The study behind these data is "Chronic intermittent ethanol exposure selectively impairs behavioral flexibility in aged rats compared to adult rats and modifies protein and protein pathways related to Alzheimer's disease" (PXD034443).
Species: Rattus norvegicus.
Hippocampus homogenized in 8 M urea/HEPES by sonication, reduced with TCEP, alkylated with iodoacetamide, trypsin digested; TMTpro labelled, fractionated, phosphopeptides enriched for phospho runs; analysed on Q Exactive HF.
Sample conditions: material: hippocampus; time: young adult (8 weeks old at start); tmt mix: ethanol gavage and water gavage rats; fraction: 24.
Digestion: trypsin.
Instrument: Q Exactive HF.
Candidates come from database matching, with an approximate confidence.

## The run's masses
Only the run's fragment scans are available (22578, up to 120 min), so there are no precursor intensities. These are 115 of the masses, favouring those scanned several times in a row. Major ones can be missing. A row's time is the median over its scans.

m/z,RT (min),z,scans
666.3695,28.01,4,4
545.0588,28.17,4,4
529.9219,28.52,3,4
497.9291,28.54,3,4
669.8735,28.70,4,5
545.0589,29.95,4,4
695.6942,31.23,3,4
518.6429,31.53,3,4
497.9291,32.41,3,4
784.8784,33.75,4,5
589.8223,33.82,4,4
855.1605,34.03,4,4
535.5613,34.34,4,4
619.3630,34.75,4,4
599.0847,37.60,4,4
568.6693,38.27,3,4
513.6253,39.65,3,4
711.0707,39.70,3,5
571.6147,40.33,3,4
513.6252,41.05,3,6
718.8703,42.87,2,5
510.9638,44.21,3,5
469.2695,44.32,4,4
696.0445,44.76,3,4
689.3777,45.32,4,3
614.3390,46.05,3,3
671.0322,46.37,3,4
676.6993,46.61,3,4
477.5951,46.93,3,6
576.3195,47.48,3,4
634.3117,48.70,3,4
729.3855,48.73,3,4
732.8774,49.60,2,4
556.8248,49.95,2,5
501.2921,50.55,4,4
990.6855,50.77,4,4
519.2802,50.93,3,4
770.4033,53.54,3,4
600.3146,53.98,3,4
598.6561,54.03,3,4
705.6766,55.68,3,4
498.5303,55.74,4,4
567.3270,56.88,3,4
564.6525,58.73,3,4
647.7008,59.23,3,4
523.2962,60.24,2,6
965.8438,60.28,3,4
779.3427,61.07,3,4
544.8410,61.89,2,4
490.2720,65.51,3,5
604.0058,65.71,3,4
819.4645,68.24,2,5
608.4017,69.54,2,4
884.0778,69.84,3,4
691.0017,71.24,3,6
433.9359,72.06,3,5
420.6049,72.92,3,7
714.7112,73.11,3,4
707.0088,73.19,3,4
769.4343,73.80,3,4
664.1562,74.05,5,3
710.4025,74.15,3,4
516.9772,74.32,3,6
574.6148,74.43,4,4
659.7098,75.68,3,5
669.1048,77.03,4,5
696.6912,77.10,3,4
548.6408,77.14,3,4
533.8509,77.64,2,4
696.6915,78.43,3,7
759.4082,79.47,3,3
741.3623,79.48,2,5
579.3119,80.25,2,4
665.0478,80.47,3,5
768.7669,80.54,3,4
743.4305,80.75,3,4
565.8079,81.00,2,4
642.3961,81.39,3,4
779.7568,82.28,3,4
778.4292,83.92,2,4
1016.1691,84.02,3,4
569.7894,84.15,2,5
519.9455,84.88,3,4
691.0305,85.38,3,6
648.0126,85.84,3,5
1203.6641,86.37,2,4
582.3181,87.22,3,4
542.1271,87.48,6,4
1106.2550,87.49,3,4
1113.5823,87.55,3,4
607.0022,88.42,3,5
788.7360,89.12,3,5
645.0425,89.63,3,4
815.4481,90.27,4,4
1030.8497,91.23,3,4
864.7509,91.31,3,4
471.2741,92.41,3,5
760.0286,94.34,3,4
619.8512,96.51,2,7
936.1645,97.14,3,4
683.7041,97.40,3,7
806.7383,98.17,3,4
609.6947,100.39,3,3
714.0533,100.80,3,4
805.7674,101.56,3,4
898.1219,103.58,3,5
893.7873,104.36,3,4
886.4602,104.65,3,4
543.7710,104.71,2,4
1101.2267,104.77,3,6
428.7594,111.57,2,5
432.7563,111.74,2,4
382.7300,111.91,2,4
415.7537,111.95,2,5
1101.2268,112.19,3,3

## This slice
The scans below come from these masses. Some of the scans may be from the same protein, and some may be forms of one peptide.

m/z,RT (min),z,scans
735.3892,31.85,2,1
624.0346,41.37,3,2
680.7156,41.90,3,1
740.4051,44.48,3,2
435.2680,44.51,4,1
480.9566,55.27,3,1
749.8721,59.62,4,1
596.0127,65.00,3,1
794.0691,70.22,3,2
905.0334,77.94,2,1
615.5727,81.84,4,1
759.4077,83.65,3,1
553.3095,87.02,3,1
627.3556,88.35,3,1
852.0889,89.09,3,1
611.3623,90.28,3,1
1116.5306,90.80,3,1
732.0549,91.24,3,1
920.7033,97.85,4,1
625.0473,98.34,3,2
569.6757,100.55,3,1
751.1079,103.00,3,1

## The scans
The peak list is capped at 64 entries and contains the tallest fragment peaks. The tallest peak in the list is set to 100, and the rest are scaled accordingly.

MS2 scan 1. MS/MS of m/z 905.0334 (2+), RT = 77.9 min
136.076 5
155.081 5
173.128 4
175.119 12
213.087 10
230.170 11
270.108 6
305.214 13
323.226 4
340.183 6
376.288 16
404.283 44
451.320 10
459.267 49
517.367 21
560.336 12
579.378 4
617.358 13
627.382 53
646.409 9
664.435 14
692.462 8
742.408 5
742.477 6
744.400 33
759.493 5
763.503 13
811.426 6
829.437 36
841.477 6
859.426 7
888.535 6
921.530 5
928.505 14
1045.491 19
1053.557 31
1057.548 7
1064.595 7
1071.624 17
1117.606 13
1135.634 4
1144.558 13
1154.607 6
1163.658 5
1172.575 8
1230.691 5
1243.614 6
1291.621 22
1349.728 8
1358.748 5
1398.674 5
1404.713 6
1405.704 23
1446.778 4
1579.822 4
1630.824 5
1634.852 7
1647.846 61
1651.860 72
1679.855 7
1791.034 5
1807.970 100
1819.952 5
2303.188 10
Fragment assignments: y(1) (451.320) | y(2) (579.378) | y(3) (692.462) | y(5) (921.530) | y(7) (1163.658) | b(1) (404.283) | b(2) (517.367) | b(3) (646.409) | b(4) (759.493) | b(5) (888.535) | b(7) (1117.606) | b(8) (1230.691) | b(9) (1358.748) | a(1) (376.288) | whole tag (305.214)
Leading candidate: [+304.2071]-VLELENDLQK[+304.2071] [near certain]

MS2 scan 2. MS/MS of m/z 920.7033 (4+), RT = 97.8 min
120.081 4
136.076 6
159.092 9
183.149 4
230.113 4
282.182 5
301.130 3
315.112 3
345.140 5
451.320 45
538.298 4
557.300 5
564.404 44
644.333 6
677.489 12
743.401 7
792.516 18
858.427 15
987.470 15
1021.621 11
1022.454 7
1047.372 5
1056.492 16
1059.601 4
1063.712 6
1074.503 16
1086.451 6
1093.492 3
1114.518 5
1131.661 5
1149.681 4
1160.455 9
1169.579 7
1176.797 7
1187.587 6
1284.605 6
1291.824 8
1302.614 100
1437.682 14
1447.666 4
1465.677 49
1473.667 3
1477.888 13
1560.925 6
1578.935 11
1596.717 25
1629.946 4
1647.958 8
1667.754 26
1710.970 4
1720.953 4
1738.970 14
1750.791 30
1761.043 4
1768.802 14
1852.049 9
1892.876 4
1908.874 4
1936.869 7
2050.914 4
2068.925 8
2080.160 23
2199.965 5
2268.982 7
Fragment assignments: y(1) (451.320) | y(2) (564.404) | y(3) (677.489) | y(4) (792.516) | y(6) (1021.621) | y(7) (1149.681) | b(2) (557.300) | b(3) (644.333) | b(4) (743.401) | b(5) (858.427) | b(6) (987.470) | b(7) (1074.503) | b(8) (1187.587) | b(9) (1302.614) | b(10) (1465.677) | b(11) (1596.717) | b(12) (1667.754) | b(13) (1768.802) | b(15) (2068.925) | b(16) (2199.965) | y(7)-H2O (1131.661) | b(7)-H2O (1056.492) | b(8)-H2O (1169.579) | b(9)-H2O (1284.605) | b(10)-H2O (1447.666) | b(13)-H2O (1750.791) | b(14)-H2O (1936.869) | b(15)-H2O (2050.914) | b(17)-H2O (2268.982) | a(10) (1437.682) | int QT (230.113) | int WN (301.130) | int TQD (345.140) | immonium Y (136.076) | immonium W (159.092)
Leading candidate: [+304.2071]-DHSVDESLDYMATWNMSMLQTQDIIK[+304.2071] [near certain]

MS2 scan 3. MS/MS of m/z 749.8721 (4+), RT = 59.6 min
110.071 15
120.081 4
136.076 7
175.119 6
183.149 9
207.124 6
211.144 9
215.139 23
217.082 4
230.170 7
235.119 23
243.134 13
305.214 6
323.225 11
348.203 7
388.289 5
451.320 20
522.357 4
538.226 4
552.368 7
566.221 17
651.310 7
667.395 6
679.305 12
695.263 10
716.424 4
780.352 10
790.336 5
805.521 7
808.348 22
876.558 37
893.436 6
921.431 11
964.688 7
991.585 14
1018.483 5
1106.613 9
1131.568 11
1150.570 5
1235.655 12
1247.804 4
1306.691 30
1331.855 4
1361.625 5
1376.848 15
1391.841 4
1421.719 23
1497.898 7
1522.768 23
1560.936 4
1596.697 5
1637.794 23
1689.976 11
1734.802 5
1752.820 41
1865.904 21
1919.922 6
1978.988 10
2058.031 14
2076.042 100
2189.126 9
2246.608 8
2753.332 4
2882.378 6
Fragment assignments: y(1) (175.119) | y(4) (805.521) | y(5) (876.558) | y(6) (991.585) | y(7) (1106.613) | y(8) (1235.655) | y(9) (1306.691) | y(10) (1421.719) | y(11) (1522.768) | y(12) (1637.794) | y(13) (1752.820) | y(14) (1865.904) | y(15) (1978.988) | y(16) (2076.042) | y(17) (2189.126) | b(2) (243.134) | b(7) (808.348) | b(8) (921.431) | b(9) (1018.483) | b(10) (1131.568) | y(13)-H2O (1734.802) | y(16)-H2O (2058.031) | b(7)-H2O (790.336) | a(2) (215.139) | a(7) (780.352) | a(8) (893.436) | int IP-CO (183.149) | int PH-CO (207.124) | int IP (211.144) | int SE (217.082) | int PH (235.119) | int PHI (348.203) | immonium H (110.071) | whole tag (305.214)
Leading candidate: IEDSEPHIPLIDDTDAEDDAPTK[+304.2071]R [near certain]

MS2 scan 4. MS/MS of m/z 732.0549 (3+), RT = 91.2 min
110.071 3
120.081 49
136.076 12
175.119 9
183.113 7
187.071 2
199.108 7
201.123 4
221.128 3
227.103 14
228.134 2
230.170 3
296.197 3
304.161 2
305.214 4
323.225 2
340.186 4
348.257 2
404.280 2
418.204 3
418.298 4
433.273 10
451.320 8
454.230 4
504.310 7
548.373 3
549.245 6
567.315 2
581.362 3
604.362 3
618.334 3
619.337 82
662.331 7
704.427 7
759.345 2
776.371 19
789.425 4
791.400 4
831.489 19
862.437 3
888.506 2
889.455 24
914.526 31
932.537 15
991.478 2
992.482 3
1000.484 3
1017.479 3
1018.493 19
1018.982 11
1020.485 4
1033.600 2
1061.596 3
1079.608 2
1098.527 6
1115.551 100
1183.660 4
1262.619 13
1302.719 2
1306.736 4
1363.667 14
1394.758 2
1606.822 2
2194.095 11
Fragment assignments: y(1) (175.119) | y(2) (304.161) | y(3) (418.204) | y(4) (549.245) | y(5) (662.331) | y(6) (776.371) | y(7) (889.455) | y(8) (1018.493) | y(9) (1115.551) | y(10) (1262.619) | y(11) (1363.667) | b(1) (433.273) | b(2) (504.310) | b(3) (619.337) | b(5) (831.489) | b(6) (932.537) | b(7) (1079.608) | y(6)-NH3 (759.345) | y(8)-H2O (1000.484) | y(9)-NH3 (1098.527) | b(6)-H2O (914.526) | b(7)-H2O (1061.596) | int VT-H2O (183.113) | int AD (187.071) | int PE-CO (199.108) | int VT (201.123) | int PE (227.103) | int IN (228.134) | int PEI (340.186) | int PEIN (454.230) | int PEINL (567.315) | immonium F (120.081) | whole tag (305.214)
Leading candidate: [+304.2071]-QADIVTFPEINLMNER [near certain]

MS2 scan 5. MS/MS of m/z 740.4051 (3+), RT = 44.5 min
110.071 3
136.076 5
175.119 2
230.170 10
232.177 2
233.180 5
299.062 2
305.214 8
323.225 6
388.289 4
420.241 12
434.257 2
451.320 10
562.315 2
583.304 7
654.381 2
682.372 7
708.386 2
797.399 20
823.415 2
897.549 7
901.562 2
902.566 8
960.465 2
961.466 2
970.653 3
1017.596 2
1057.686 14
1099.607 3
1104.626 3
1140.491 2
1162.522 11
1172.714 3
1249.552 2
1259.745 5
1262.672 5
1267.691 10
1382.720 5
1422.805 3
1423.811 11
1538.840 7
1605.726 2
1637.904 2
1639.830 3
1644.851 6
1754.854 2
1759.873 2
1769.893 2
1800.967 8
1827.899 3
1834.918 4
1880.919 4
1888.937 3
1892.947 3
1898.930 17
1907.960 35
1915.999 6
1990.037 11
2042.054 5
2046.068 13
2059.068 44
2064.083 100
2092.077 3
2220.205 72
Fragment assignments: y(1) (451.320) | y(3) (970.653) | y(4) (1057.686) | y(5) (1172.714) | y(6) (1259.745) | y(7) (1422.805) | b(1) (420.241) | b(2) (583.304) | b(3) (682.372) | b(4) (797.399) | b(5) (960.465) | b(7) (1162.522) | b(8) (1249.552) | a(3) (654.381) | immonium Y (136.076) | whole tag (305.214)
Leading candidate: [+304.2071]-DYVDYSDSSK[+304.2071]K[+304.2071] [near certain]

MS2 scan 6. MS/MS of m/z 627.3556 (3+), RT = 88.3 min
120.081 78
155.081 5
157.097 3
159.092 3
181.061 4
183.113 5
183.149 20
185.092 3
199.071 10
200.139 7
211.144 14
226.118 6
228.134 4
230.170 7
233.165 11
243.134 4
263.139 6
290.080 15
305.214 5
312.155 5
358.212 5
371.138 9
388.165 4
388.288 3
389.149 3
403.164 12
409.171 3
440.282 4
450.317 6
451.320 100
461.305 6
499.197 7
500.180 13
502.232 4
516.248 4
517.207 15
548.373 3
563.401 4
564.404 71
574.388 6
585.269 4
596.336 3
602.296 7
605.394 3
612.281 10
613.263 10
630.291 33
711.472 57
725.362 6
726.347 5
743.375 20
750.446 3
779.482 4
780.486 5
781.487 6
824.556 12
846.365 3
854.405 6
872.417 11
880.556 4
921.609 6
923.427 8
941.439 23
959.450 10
Fragment assignments: y(1) (451.320) | y(2) (564.404) | y(3) (711.472) | y(4) (824.556) | y(5) (921.609) | y(5)²⁺ (461.305) | b(2) (228.134) | b(3) (388.165) | b(4) (517.207) | b(5) (630.291) | b(6) (743.375) | b(7) (872.417) | b(8) (959.450) | b(3)-NH3 (371.138) | b(4)-H2O (499.197) | b(4)-NH3 (500.180) | b(5)-H2O (612.281) | b(5)-NH3 (613.263) | b(6)-H2O (725.362) | b(6)-NH3 (726.347) | b(7)-H2O (854.405) | b(8)-H2O (941.439) | a(2) (200.139) | a(5) (602.296) | int SP-CO (157.097) | int PL-CO (183.149) | int SP (185.092) | int PL (211.144) | int EI (243.134) | int C[+57.0215]E (290.080) | int PLF (358.212) | int VC[+57.0215]E (389.149) | int C[+57.0215]EI (403.164) | int VC[+57.0215]EI (502.232) | int C[+57.0215]EII (516.248) | immonium F (120.081) | whole tag (305.214)
Leading candidate: QVC[+57.0215]EIIESPLFLK[+304.2071] [near certain]

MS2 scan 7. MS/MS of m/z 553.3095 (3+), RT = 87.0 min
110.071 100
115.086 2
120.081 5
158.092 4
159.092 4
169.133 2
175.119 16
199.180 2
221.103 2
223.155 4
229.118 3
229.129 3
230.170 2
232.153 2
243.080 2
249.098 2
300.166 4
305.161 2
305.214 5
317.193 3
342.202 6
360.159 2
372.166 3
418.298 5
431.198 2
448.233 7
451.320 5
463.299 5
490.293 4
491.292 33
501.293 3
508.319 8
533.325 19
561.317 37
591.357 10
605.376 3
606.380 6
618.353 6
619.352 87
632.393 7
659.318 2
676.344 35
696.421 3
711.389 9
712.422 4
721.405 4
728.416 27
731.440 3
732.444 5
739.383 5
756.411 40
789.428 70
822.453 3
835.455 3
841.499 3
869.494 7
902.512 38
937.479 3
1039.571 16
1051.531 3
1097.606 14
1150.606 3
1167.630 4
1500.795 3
Fragment assignments: y(1) (175.119) | y(3) (317.193) | y(4) (448.233) | y(5) (561.317) | y(6) (676.344) | y(7) (789.428) | y(8) (902.512) | y(9) (1039.571) | y(10) (1167.630) | b(1) (491.292) | b(2) (619.352) | b(3) (756.411) | b(4) (869.494) | b(6) (1097.606) | y(1)-NH3 (158.092) | y(2)-NH3 (229.129) | y(3)-NH3 (300.166) | y(6)-NH3 (659.318) | y(10)-NH3 (1150.606) | b(3)-NH3 (739.383) | a(1) (463.299) | a(2) (591.357) | a(3) (728.416) | a(4) (841.499) | int LD (229.118) | int LLD (342.202) | int DLM (360.159) | int DLMA (431.198) | immonium H (110.071) | immonium W (159.092) | whole tag (305.214)
Leading candidate: [+304.2071]-WQHLLDLMAAR [near certain]

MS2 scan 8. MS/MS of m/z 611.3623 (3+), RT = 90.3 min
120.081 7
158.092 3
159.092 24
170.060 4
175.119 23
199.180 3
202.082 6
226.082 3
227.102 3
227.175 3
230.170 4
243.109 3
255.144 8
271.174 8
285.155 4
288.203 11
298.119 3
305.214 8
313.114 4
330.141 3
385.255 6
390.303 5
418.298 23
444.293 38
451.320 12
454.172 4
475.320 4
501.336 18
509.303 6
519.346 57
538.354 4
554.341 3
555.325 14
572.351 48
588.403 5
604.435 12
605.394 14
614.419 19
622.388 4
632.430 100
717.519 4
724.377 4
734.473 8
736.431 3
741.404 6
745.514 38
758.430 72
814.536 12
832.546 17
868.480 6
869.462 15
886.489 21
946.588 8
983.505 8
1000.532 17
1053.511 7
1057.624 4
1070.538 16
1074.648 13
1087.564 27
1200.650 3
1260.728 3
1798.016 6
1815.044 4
Fragment assignments: y(1) (175.119) | y(2) (288.203) | y(4) (444.293) | y(5) (572.351) | y(6) (758.430) | y(7) (886.489) | y(8) (1000.532) | y(9) (1087.564) | y(10) (1200.650) | b(1) (418.298) | b(2) (519.346) | b(3) (632.430) | b(4) (745.514) | b(5) (832.546) | b(6) (946.588) | b(7) (1074.648) | b(8) (1260.728) | y(1)-NH3 (158.092) | y(2)-NH3 (271.174) | y(5)-NH3 (555.325) | y(6)-NH3 (741.404) | y(7)-NH3 (869.462) | y(8)-NH3 (983.505) | y(9)-NH3 (1070.538) | b(2)-H2O (501.336) | b(3)-H2O (614.419) | b(5)-H2O (814.536) | b(7)-NH3 (1057.624) | a(1) (390.303) | a(3) (604.435) | a(4) (717.519) | int LL-CO (199.180) | int SN (202.082) | int LL (227.175) | int NQ (243.109) | int QGV (285.155) | int SNQ (330.141) | immonium W (159.092) | whole tag (305.214)
Leading candidate: [+304.2071]-LTLLSNQWQGVIR [near certain]

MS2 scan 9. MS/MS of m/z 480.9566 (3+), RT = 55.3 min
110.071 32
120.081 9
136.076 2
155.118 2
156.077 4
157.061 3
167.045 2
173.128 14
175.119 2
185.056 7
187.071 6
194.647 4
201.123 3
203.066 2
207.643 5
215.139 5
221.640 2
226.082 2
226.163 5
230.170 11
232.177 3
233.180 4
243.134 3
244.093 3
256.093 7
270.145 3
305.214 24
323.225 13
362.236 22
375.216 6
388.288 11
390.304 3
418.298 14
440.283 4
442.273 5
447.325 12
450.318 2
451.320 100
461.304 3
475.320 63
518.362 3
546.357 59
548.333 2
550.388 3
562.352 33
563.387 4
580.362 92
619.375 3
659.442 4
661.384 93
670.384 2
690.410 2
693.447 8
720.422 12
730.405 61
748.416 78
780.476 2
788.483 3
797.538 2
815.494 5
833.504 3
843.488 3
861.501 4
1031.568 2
Fragment assignments: y(1) (451.320) | y(1)²⁺ (226.163) | y(2) (580.362) | y(3) (693.447) | y(4) (780.476) | b(1) (362.236) | b(2) (475.320) | b(3) (546.357) | b(4) (661.384) | b(5) (748.416) | b(6) (861.501) | y(2)-H2O (562.352) | b(5)-H2O (730.405) | b(6)-H2O (843.488) | a(2) (447.325) | a(3) (518.362) | a(5) (720.422) | a(6) (833.504) | int SL-CO (173.128) | int DS-H2O (185.056) | int AD (187.071) | int SL (201.123) | int DS (203.066) | int LE-CO (215.139) | int LE (243.134) | whole tag (305.214)
Leading candidate: [+304.2071]-GIADSLEK[+304.2071] [near certain]

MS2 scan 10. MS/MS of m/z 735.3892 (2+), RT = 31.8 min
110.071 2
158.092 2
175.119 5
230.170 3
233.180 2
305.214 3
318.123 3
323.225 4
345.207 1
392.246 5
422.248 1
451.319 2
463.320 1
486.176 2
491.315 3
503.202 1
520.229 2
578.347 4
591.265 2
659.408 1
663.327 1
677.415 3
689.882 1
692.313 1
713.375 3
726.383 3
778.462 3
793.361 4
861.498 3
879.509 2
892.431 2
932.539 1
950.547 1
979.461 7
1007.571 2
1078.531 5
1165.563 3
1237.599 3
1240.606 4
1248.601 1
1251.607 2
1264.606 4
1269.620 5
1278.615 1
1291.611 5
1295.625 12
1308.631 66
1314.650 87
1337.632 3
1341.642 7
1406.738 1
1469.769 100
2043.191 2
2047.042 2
Fragment assignments: y(1) (175.119) | y(4) (520.229) | y(5) (591.265) | y(6) (692.313) | y(7) (793.361) | y(8) (892.431) | y(9) (979.461) | y(10) (1078.531) | b(1) (392.246) | b(2) (491.315) | b(3) (578.347) | b(4) (677.415) | b(5) (778.462) | b(6) (879.509) | b(7) (950.547) | b(8) (1007.571) | y(1)-NH3 (158.092) | y(2)-NH3 (318.123) | y(4)-NH3 (503.202) | b(4)-H2O (659.408) | b(6)-H2O (861.498) | b(7)-H2O (932.539) | a(2) (463.320) | p-H2O²⁺ (726.383) | p (1469.769) | whole tag (305.214)
Leading candidate: [+304.2071]-SVSVTTAGQC[+57.0215]R [near certain]

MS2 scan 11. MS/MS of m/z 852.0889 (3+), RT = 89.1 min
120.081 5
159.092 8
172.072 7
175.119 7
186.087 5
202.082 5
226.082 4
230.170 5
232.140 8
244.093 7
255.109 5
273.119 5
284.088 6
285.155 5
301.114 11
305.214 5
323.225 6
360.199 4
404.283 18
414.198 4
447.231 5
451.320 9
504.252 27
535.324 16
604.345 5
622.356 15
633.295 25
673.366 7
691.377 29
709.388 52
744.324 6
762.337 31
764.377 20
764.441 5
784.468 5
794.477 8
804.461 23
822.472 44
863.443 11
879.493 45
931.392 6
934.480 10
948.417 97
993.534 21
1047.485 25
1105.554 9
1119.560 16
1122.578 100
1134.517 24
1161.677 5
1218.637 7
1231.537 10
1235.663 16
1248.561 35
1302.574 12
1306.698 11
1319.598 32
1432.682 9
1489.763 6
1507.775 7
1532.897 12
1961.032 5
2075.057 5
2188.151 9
Fragment assignments: y(1) (175.119) | y(2) (232.140) | y(3) (360.199) | y(4) (447.231) | y(5) (504.252) | y(6) (633.295) | y(7) (762.337) | y(8) (948.417) | y(9) (1047.485) | y(10) (1134.517) | y(11) (1248.561) | y(12) (1319.598) | y(13) (1432.682) | b(1) (404.283) | b(2) (535.324) | b(3) (622.356) | b(4) (709.388) | b(5) (822.472) | b(6) (879.493) | b(7) (993.534) | b(8) (1122.578) | b(9) (1235.663) | b(10) (1306.698) | b(12) (1507.775) | y(7)-H2O (744.324) | y(8)-NH3 (931.392) | y(11)-NH3 (1231.537) | y(12)-NH3 (1302.574) | b(3)-H2O (604.345) | b(4)-H2O (691.377) | b(5)-H2O (804.461) | b(8)-NH3 (1105.554) | b(9)-NH3 (1218.637) | b(12)-H2O (1489.763) | a(5) (794.477) | int GN (172.072) | int AN (186.087) | int NS (202.082) | int NE-H2O (226.082) | int NE (244.093) | int ANS-H2O (255.109) | int ANS (273.119) | int IGN (285.155) | int GNE (301.114) | int IGNE (414.198) | immonium W (159.092) | whole tag (305.214)
Leading candidate: [+304.2071]-VMSSIGNELANSVWEEGSQGR [near certain]

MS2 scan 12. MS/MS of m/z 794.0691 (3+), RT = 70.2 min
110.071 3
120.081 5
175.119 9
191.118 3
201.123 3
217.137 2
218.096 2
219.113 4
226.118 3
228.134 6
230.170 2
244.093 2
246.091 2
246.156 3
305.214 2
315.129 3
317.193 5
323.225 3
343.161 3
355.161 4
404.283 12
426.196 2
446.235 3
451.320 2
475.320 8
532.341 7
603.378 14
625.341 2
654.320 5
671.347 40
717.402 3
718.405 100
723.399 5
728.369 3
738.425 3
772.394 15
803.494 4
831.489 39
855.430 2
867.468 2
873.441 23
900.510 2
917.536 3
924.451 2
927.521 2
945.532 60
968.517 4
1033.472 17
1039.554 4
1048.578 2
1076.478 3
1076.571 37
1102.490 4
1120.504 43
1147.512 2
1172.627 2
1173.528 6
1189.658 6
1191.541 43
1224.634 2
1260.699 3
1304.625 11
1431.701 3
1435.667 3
Fragment assignments: y(1) (175.119) | y(2) (246.156) | y(3) (317.193) | y(4) (446.235) | y(6) (671.347) | y(7) (772.394) | y(8) (873.441) | y(9) (1033.472) | y(10) (1120.504) | y(11) (1191.541) | y(12) (1304.625) | y(13) (1435.667) | b(1) (404.283) | b(2) (475.320) | b(3) (532.341) | b(4) (603.378) | b(5) (718.405) | b(6) (831.489) | b(7) (945.532) | b(8) (1076.571) | b(9) (1189.658) | b(10) (1260.699) | y(6)-NH3 (654.320) | y(8)-H2O (855.430) | y(10)-H2O (1102.490) | y(11)-H2O (1173.528) | b(7)-H2O (927.521) | b(9)-NH3 (1172.627) | a(6) (803.494) | a(7) (917.536) | a(8) (1048.578) | int NM-CO (218.096) | int PQ (226.118) | int IN (228.134) | int GAD (244.093) | int NM (246.091) | int AGAD (315.129) | int DIN (343.161) | int PQE (355.161) | int PQEA (426.196) | whole tag (305.214)
Leading candidate: [+304.2071]-VAGADINMLASC[+57.0215]TTPQEAAR [near certain]

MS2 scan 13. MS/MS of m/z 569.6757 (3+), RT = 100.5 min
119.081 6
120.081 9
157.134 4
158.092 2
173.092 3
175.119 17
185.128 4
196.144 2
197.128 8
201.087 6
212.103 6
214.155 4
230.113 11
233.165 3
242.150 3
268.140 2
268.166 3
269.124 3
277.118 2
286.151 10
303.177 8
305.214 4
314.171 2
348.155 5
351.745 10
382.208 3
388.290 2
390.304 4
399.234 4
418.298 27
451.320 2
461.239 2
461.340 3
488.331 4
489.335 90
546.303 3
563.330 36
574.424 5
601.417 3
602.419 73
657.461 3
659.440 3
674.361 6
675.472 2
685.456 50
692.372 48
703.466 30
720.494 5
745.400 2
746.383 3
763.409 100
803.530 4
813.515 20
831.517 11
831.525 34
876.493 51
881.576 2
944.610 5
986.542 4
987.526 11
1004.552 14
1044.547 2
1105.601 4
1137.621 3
Fragment assignments: y(1) (175.119) | y(2) (303.177) | y(4) (563.330) | y(5) (692.372) | y(6) (763.409) | y(6)²⁺ (382.208) | y(7) (876.493) | y(8) (1004.552) | y(9) (1105.601) | b(1) (418.298) | b(2) (489.335) | b(3) (602.419) | b(4) (703.466) | b(5) (831.525) | b(6) (944.610) | y(1)-NH3 (158.092) | y(2)-NH3 (286.151) | y(3)-NH3 (399.234) | y(4)-NH3 (546.303) | y(5)-H2O (674.361) | y(6)-H2O (745.400) | y(6)-NH3 (746.383) | y(8)-H2O (986.542) | y(8)-NH3 (987.526) | b(4)-H2O (685.456) | b(5)-H2O (813.515) | a(1) (390.304) | a(2) (461.340) | a(3) (574.424) | a(4) (675.472) | a(5) (803.530) | int AL-CO (157.134) | int AE-CO (173.092) | int AL (185.128) | int AE (201.087) | int TQ-H2O (212.103) | int QL-CO (214.155) | int TQ (230.113) | int QL (242.150) | int EF (277.118) | int LAE (314.171) | int AEF (348.155) | int LAEF (461.239) | immonium F (120.081) | whole tag (305.214)
Leading candidate: [+304.2071]-LALTQLAEFLQR [near certain]

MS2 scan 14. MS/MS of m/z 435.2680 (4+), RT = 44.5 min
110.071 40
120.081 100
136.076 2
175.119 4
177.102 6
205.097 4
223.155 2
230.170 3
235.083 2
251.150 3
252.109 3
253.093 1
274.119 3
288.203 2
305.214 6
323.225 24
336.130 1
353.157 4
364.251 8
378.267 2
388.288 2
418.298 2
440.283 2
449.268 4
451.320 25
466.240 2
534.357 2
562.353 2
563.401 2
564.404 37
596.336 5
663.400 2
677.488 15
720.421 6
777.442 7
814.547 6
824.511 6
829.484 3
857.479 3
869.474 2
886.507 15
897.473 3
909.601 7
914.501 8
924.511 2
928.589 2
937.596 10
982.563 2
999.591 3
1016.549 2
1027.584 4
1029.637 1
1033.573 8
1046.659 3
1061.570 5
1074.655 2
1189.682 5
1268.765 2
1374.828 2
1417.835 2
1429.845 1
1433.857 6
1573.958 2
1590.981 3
Fragment assignments: y(1) (451.320) | y(2) (564.404) | y(3) (677.488) | y(4) (814.547) | y(5) (928.589) | y(6) (1029.637) | b(3) (596.336) | b(6) (924.511) | b(7) (1061.570) | y(9)-H2O (1268.765) | a(7) (1033.573) | int HL-CO (223.155) | int HL (251.150) | int NH (252.109) | int TNH (353.157) | int LTNH (466.240) | immonium H (110.071) | immonium F (120.081) | whole tag (305.214)
Leading candidate: [+304.2071]-FGSLTNHLLK[+304.2071] [near certain]

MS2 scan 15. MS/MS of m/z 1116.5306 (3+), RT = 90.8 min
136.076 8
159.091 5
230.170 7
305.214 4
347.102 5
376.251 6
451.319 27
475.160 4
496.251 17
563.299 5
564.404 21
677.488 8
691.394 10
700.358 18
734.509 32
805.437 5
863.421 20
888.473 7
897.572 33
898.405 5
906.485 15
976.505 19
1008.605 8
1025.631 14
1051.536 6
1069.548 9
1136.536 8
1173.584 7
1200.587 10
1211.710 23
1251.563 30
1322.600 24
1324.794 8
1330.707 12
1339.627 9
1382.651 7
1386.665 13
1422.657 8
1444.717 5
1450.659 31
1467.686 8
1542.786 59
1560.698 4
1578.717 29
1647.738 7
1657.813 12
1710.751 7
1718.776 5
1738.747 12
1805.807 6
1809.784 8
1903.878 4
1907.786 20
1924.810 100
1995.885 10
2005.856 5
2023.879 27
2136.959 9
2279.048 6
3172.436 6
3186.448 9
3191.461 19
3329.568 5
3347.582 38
Fragment assignments: y(4) (496.251) | y(7) (898.405) | y(8) (1330.707) | y(10) (1542.786) | y(11) (1657.813) | y(13) (1903.878) | y(16) (2279.048) | b(1) (376.251) | b(4) (691.394) | b(5) (805.437) | b(6) (906.485) | b(7) (1069.548) | b(8) (1200.587) | b(10) (1444.717) | b(13) (1805.807) | b(6)-H2O (888.473) | b(7)-H2O (1051.536) | b(22)-NH3²⁺ (1578.717) | p (3347.582) | immonium Y (136.076) | immonium W (159.091) | whole tag (305.214)
Leading candidate: [+304.2071]-ASIDNTYMMLMDDPDK[+304.2071]WTDYASR [near certain]

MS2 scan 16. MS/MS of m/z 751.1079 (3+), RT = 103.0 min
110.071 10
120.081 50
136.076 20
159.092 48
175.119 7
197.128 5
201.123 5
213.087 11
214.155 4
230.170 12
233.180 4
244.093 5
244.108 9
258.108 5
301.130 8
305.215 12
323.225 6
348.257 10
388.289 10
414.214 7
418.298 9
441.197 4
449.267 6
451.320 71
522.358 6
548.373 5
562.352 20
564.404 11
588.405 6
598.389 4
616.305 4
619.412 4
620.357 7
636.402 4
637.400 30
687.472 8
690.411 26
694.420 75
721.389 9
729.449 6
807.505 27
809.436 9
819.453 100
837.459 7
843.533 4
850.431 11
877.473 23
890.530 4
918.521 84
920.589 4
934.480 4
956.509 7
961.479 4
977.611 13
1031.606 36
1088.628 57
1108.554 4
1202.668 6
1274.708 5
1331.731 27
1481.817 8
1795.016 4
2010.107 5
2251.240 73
Fragment assignments: y(1) (451.320) | y(2) (637.400) | y(3) (694.420) | y(4) (807.505) | y(5) (920.589) | y(6) (977.611) | b(2) (449.267) | b(3) (562.352) | b(4) (690.411) | b(5) (819.453) | b(6) (918.521) | b(7) (1031.606) | b(8) (1088.628) | b(9) (1274.708) | b(10) (1331.731) | a(6) (890.530) | int SL (201.123) | int GW (244.108) | int QE (258.108) | int GWG (301.130) | int IGWG (414.214) | immonium W (159.092) | whole tag (305.215)
Leading candidate: [+304.2071]-GSLQEVIGWGLIGWK[+304.2071] [near certain]

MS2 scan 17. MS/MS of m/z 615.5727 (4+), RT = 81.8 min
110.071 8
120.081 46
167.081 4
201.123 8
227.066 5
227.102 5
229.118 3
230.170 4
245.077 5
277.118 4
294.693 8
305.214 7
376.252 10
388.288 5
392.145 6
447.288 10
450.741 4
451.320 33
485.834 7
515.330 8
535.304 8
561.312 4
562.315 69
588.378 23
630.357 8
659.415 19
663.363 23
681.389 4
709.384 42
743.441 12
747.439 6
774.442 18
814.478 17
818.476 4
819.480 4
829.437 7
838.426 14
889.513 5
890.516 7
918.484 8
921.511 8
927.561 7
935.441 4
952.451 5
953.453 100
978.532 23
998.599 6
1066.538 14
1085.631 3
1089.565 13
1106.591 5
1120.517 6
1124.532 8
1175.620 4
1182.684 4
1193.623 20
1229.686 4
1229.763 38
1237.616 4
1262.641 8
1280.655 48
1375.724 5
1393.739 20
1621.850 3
Fragment assignments: y(1) (451.320) | y(2) (588.378) | y(2)²⁺ (294.693) | y(3) (659.415) | y(4) (774.442) | y(5) (921.511) | y(6) (978.532) | y(7) (1106.591) | y(8) (1193.623) | y(9) (1280.655) | y(10) (1393.739) | y(12) (1621.850) | b(1) (376.252) | b(2) (447.288) | b(3) (562.315) | b(4) (709.384) | b(5) (838.426) | b(6) (953.453) | b(7) (1066.538) | y(7)-NH3 (1089.565) | y(8)-H2O (1175.620) | y(9)-H2O (1262.641) | y(10)-H2O (1375.724) | b(6)-H2O (935.441) | a(4) (681.389) | int LS (201.123) | int ED-H2O (227.066) | int DL (229.118) | int ED (245.077) | int FE (277.118) | int DFE (392.145) | immonium H (110.071) | immonium F (120.081) | whole tag (305.214)
Leading candidate: [+304.2071]-AADFEDLLSSQGFN[+0.9840]AHK[+304.2071] [near certain]

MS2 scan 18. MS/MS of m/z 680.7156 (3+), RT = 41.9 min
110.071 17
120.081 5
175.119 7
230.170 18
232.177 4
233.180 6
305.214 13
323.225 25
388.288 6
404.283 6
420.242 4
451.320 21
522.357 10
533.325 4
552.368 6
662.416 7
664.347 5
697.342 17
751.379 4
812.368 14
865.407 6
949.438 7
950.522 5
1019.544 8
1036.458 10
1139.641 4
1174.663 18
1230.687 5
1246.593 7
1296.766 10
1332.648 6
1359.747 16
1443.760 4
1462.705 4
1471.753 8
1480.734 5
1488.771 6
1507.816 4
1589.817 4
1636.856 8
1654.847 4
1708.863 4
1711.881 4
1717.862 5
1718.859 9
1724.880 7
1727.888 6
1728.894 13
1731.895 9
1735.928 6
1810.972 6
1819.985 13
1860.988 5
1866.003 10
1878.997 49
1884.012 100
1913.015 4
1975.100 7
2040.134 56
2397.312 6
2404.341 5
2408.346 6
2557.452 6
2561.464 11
Fragment assignments: no assignments
Leading candidate: none found

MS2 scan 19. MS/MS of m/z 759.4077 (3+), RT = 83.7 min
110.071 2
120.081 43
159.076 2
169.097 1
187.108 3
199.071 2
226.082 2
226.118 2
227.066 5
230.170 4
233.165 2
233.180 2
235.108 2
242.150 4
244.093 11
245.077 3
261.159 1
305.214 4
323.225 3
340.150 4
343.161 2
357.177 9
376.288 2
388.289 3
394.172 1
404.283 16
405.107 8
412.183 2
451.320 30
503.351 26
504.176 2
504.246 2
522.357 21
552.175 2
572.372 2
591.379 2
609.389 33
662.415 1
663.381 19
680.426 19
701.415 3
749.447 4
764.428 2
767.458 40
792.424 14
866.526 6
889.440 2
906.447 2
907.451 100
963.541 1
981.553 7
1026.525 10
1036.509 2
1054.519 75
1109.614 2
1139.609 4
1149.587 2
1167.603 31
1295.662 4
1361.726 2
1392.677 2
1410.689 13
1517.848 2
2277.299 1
Fragment assignments: y(1) (451.320) | y(2) (522.357) | y(3) (609.389) | y(4) (680.426) | y(5) (767.458) | y(6) (866.526) | y(7) (981.553) | y(8) (1109.614) | b(1) (404.283) | b(2) (503.351) | b(3) (663.381) | b(4) (792.424) | b(5) (907.451) | b(6) (1054.519) | b(7) (1167.603) | b(8) (1295.662) | b(9) (1410.689) | y(3)-H2O (591.379) | y(4)-H2O (662.415) | y(5)-H2O (749.447) | y(7)-H2O (963.541) | b(5)-H2O (889.440) | b(6)-H2O (1036.509) | b(7)-H2O (1149.587) | b(9)-H2O (1392.677) | a(1) (376.288) | a(4) (764.428) | a(6) (1026.525) | a(7) (1139.609) | int SA (159.076) | int VS-H2O (169.097) | int VS (187.108) | int ED-H2O (227.066) | int FL-CO (233.165) | int LQ (242.150) | int QD (244.093) | int ED (245.077) | int FL (261.159) | int QDV (343.161) | int LQD (357.177) | int C[+57.0215]ED (405.107) | int VC[+57.0215]ED (504.176) | int DFLQ (504.246) | int C[+57.0215]EDF (552.175) | immonium F (120.081) | whole tag (305.214)
Leading candidate: [+304.2071]-VVC[+57.0215]EDFLQDVSASAK[+304.2071] [near certain]

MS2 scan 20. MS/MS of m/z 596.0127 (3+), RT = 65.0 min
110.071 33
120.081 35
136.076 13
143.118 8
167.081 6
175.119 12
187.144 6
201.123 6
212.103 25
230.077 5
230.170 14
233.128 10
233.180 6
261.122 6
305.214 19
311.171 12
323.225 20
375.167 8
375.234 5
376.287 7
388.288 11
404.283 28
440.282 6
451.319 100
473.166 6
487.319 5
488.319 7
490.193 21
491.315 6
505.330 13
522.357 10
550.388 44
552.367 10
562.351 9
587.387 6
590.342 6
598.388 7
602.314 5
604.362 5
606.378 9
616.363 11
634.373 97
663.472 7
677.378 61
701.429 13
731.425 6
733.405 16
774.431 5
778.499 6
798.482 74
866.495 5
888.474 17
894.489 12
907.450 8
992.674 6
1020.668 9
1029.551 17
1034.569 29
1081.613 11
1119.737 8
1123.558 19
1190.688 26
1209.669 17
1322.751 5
Fragment assignments: y(1) (451.319) | y(2) (550.388) | y(3) (663.472) | y(4) (778.499) | b(1) (404.283) | b(2) (505.330) | b(3) (634.373) | b(4) (731.425) | b(5) (894.489) | b(7) (1123.558) | b(2)-H2O (487.319) | b(3)-H2O (616.363) | a(1) (376.287) | a(3) (606.378) | a(5) (866.495) | p-NH3³⁺ (590.342) | int PYN (375.167) | int PYND (490.193) | immonium Y (136.076) | whole tag (305.214)
Leading candidate: [+304.2071]-VTEPYNDLVK[+304.2071] [near certain]

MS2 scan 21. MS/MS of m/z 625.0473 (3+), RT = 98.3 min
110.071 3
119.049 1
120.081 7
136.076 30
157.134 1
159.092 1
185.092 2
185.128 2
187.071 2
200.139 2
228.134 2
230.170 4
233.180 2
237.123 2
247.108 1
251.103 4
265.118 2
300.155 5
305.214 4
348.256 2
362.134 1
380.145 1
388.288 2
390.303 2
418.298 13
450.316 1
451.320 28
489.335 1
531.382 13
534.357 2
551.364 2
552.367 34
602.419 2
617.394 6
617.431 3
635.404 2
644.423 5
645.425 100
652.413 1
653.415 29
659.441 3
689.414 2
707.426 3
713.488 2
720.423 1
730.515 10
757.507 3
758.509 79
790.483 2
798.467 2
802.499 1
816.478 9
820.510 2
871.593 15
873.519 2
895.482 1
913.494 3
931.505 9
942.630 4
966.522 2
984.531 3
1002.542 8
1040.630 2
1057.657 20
Fragment assignments: y(1) (451.320) | y(2) (552.367) | y(3) (653.415) | y(4) (816.478) | y(5) (931.505) | y(6) (1002.542) | b(1) (418.298) | b(2) (531.382) | b(3) (645.425) | b(4) (758.509) | b(5) (871.593) | b(6) (942.630) | b(7) (1057.657) | y(2)-H2O (534.357) | y(3)-H2O (635.404) | y(4)-H2O (798.467) | y(5)-H2O (913.494) | y(6)-H2O (984.531) | b(7)-NH3 (1040.630) | a(1) (390.303) | a(3) (617.431) | a(4) (730.515) | int LA-CO (157.134) | int LA (185.128) | int AD (187.071) | int LN-CO (200.139) | int LN (228.134) | int YT-CO (237.123) | int YT-H2O (247.108) | int YT (265.118) | int LAD (300.155) | int DYT-H2O (362.134) | int DYT (380.145) | immonium Y (136.076) | whole tag (305.214)
Leading candidate: [+304.2071]-LLNILADYTTK[+304.2071] [near certain]

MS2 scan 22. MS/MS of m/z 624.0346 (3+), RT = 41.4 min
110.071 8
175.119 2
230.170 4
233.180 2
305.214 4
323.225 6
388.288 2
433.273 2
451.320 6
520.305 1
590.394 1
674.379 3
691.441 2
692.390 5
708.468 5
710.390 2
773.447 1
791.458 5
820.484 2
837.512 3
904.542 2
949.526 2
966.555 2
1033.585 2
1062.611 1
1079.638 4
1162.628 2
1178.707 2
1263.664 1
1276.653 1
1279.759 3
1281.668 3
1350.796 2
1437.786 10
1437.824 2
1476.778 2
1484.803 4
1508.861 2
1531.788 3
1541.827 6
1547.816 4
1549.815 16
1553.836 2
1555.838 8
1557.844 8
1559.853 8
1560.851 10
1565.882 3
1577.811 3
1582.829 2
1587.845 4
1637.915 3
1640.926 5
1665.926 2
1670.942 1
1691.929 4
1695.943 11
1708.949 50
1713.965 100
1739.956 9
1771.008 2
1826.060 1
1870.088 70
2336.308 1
Fragment assignments: y(1) (451.320) | y(3) (708.468) | y(4) (837.512) | y(5) (966.555) | y(6) (1079.638) | y(7) (1178.707) | y(8) (1279.759) | y(9) (1350.796) | y(10) (1437.824) | y(11) (1508.861) | b(2) (433.273) | b(3) (520.305) | b(5) (692.390) | b(6) (791.458) | b(7) (904.542) | b(8) (1033.585) | b(9) (1162.628) | b(10) (1263.664) | b(11)²⁺ (710.390) | y(2)-NH3 (590.394) | y(3)-NH3 (691.441) | y(4)-NH3 (820.484) | y(5)-NH3 (949.526) | y(6)-NH3 (1062.611) | b(5)-H2O (674.379) | b(6)-H2O (773.447) | p (1870.088) | whole tag (305.214)
Leading candidate: [+304.2071]-GASATVLEETRK[+304.2071] [very likely]

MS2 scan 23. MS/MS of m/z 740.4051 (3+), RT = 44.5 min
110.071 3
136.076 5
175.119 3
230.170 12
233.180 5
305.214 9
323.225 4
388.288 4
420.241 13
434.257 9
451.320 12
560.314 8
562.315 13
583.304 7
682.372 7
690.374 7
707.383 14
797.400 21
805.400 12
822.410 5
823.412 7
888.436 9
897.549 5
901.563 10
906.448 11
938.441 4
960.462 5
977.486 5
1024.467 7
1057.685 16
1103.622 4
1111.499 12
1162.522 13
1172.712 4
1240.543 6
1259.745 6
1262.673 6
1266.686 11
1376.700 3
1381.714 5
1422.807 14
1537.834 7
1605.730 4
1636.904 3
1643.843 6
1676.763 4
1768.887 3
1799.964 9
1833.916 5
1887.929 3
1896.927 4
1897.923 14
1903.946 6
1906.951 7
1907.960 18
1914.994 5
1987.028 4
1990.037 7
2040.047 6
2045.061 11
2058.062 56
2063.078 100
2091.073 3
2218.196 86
Same precursor as scan 5 and at about the same time. The peaks in common include that scan's b(4), b(5), b(7), y(1), y(4), y(5), y(6) and y(7).
Fragment assignments: y(1) (451.320) | y(4) (1057.685) | y(5) (1172.712) | y(6) (1259.745) | y(7) (1422.807) | y(8) (1537.834) | y(9) (1636.904) | y(10) (1799.964) | b(1) (420.241) | b(2) (583.304) | b(3) (682.372) | b(4) (797.400) | b(5) (960.462) | b(7) (1162.522) | b(10) (1768.887) | immonium Y (136.076) | whole tag (305.214)
Leading candidate: [+304.2071]-DYVDYSDSSK[+304.2071]K[+304.2071] [near certain]

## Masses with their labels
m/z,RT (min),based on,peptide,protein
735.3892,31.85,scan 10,[+304.2071]-SVSVTTAGQC[+57.0215]R,Hip1
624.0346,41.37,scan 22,[+304.2071]-GASATVLEETRK[+304.2071],Herc2
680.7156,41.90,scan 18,unassigned,-
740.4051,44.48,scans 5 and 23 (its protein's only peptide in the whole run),[+304.2071]-DYVDYSDSSK[+304.2071]K[+304.2071],Dkc1 (rests on one peptide)
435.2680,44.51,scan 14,[+304.2071]-FGSLTNHLLK[+304.2071],Syne1
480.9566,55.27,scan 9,[+304.2071]-GIADSLEK[+304.2071],Syne1
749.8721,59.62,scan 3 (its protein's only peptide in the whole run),IEDSEPHIPLIDDTDAEDDAPTK[+304.2071]R,Atp2b1 (rests on one peptide)
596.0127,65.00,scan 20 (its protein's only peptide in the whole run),[+304.2071]-VTEPYNDLVK[+304.2071],Cnnm4 (rests on one peptide)
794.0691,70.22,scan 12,[+304.2071]-VAGADINMLASC[+57.0215]TTPQEAAR,Hadha
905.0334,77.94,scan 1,[+304.2071]-VLELENDLQK[+304.2071],Hip1
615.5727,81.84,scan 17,[+304.2071]-AADFEDLLSSQGFN[+0.9840]AHK[+304.2071],Dnajc6
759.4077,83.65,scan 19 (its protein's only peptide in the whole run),[+304.2071]-VVC[+57.0215]EDFLQDVSASAK[+304.2071],Parp1 (rests on one peptide)
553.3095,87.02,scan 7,[+304.2071]-WQHLLDLMAAR,Syne1
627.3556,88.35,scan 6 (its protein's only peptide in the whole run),QVC[+57.0215]EIIESPLFLK[+304.2071],Cops6 (rests on one peptide)
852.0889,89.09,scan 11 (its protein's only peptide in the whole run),[+304.2071]-VMSSIGNELANSVWEEGSQGR,Agap1 (rests on one peptide)
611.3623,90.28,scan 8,[+304.2071]-LTLLSNQWQGVIR,Syne1
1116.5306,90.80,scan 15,[+304.2071]-ASIDNTYMMLMDDPDK[+304.2071]WTDYASR,Syne1
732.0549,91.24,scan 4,[+304.2071]-QADIVTFPEINLMNER,Syne1
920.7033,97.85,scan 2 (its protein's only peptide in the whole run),[+304.2071]-DHSVDESLDYMATWNMSMLQTQDIIK[+304.2071],Ech1 (rests on one peptide)
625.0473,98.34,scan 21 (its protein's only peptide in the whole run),[+304.2071]-LLNILADYTTK[+304.2071],Dennd1a (rests on one peptide)
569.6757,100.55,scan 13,[+304.2071]-LALTQLAEFLQR,Syne1
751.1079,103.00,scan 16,[+304.2071]-GSLQEVIGWGLIGWK[+304.2071],Herc2

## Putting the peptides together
- Scans 1 and 10: 2 peptides of Huntingtin interacting protein 1 (Hip1, A0ABK0LGQ7). These scans cover residues 222-232 and 999-1008 of its 1049 residues.
- Scans 4, 7, 8, 9, 13, 14 and 15: 7 peptides of Spectrin repeat containing nuclear envelope protein 1 (Syne1, A0ABK0LEP2). These scans cover residues 1100-1122, 1853-1864, 4568-4583, 7193-7202, 7540-7552, 7684-7691 and 7869-7879 of its 8820 residues.
- Scans 16 and 22: 2 peptides of E3 ubiquitin-protein ligase HERC2 (Herc2, A0A0G2JUC9). These scans cover residues 421-435 and 1839-1850 of its 4836 residues.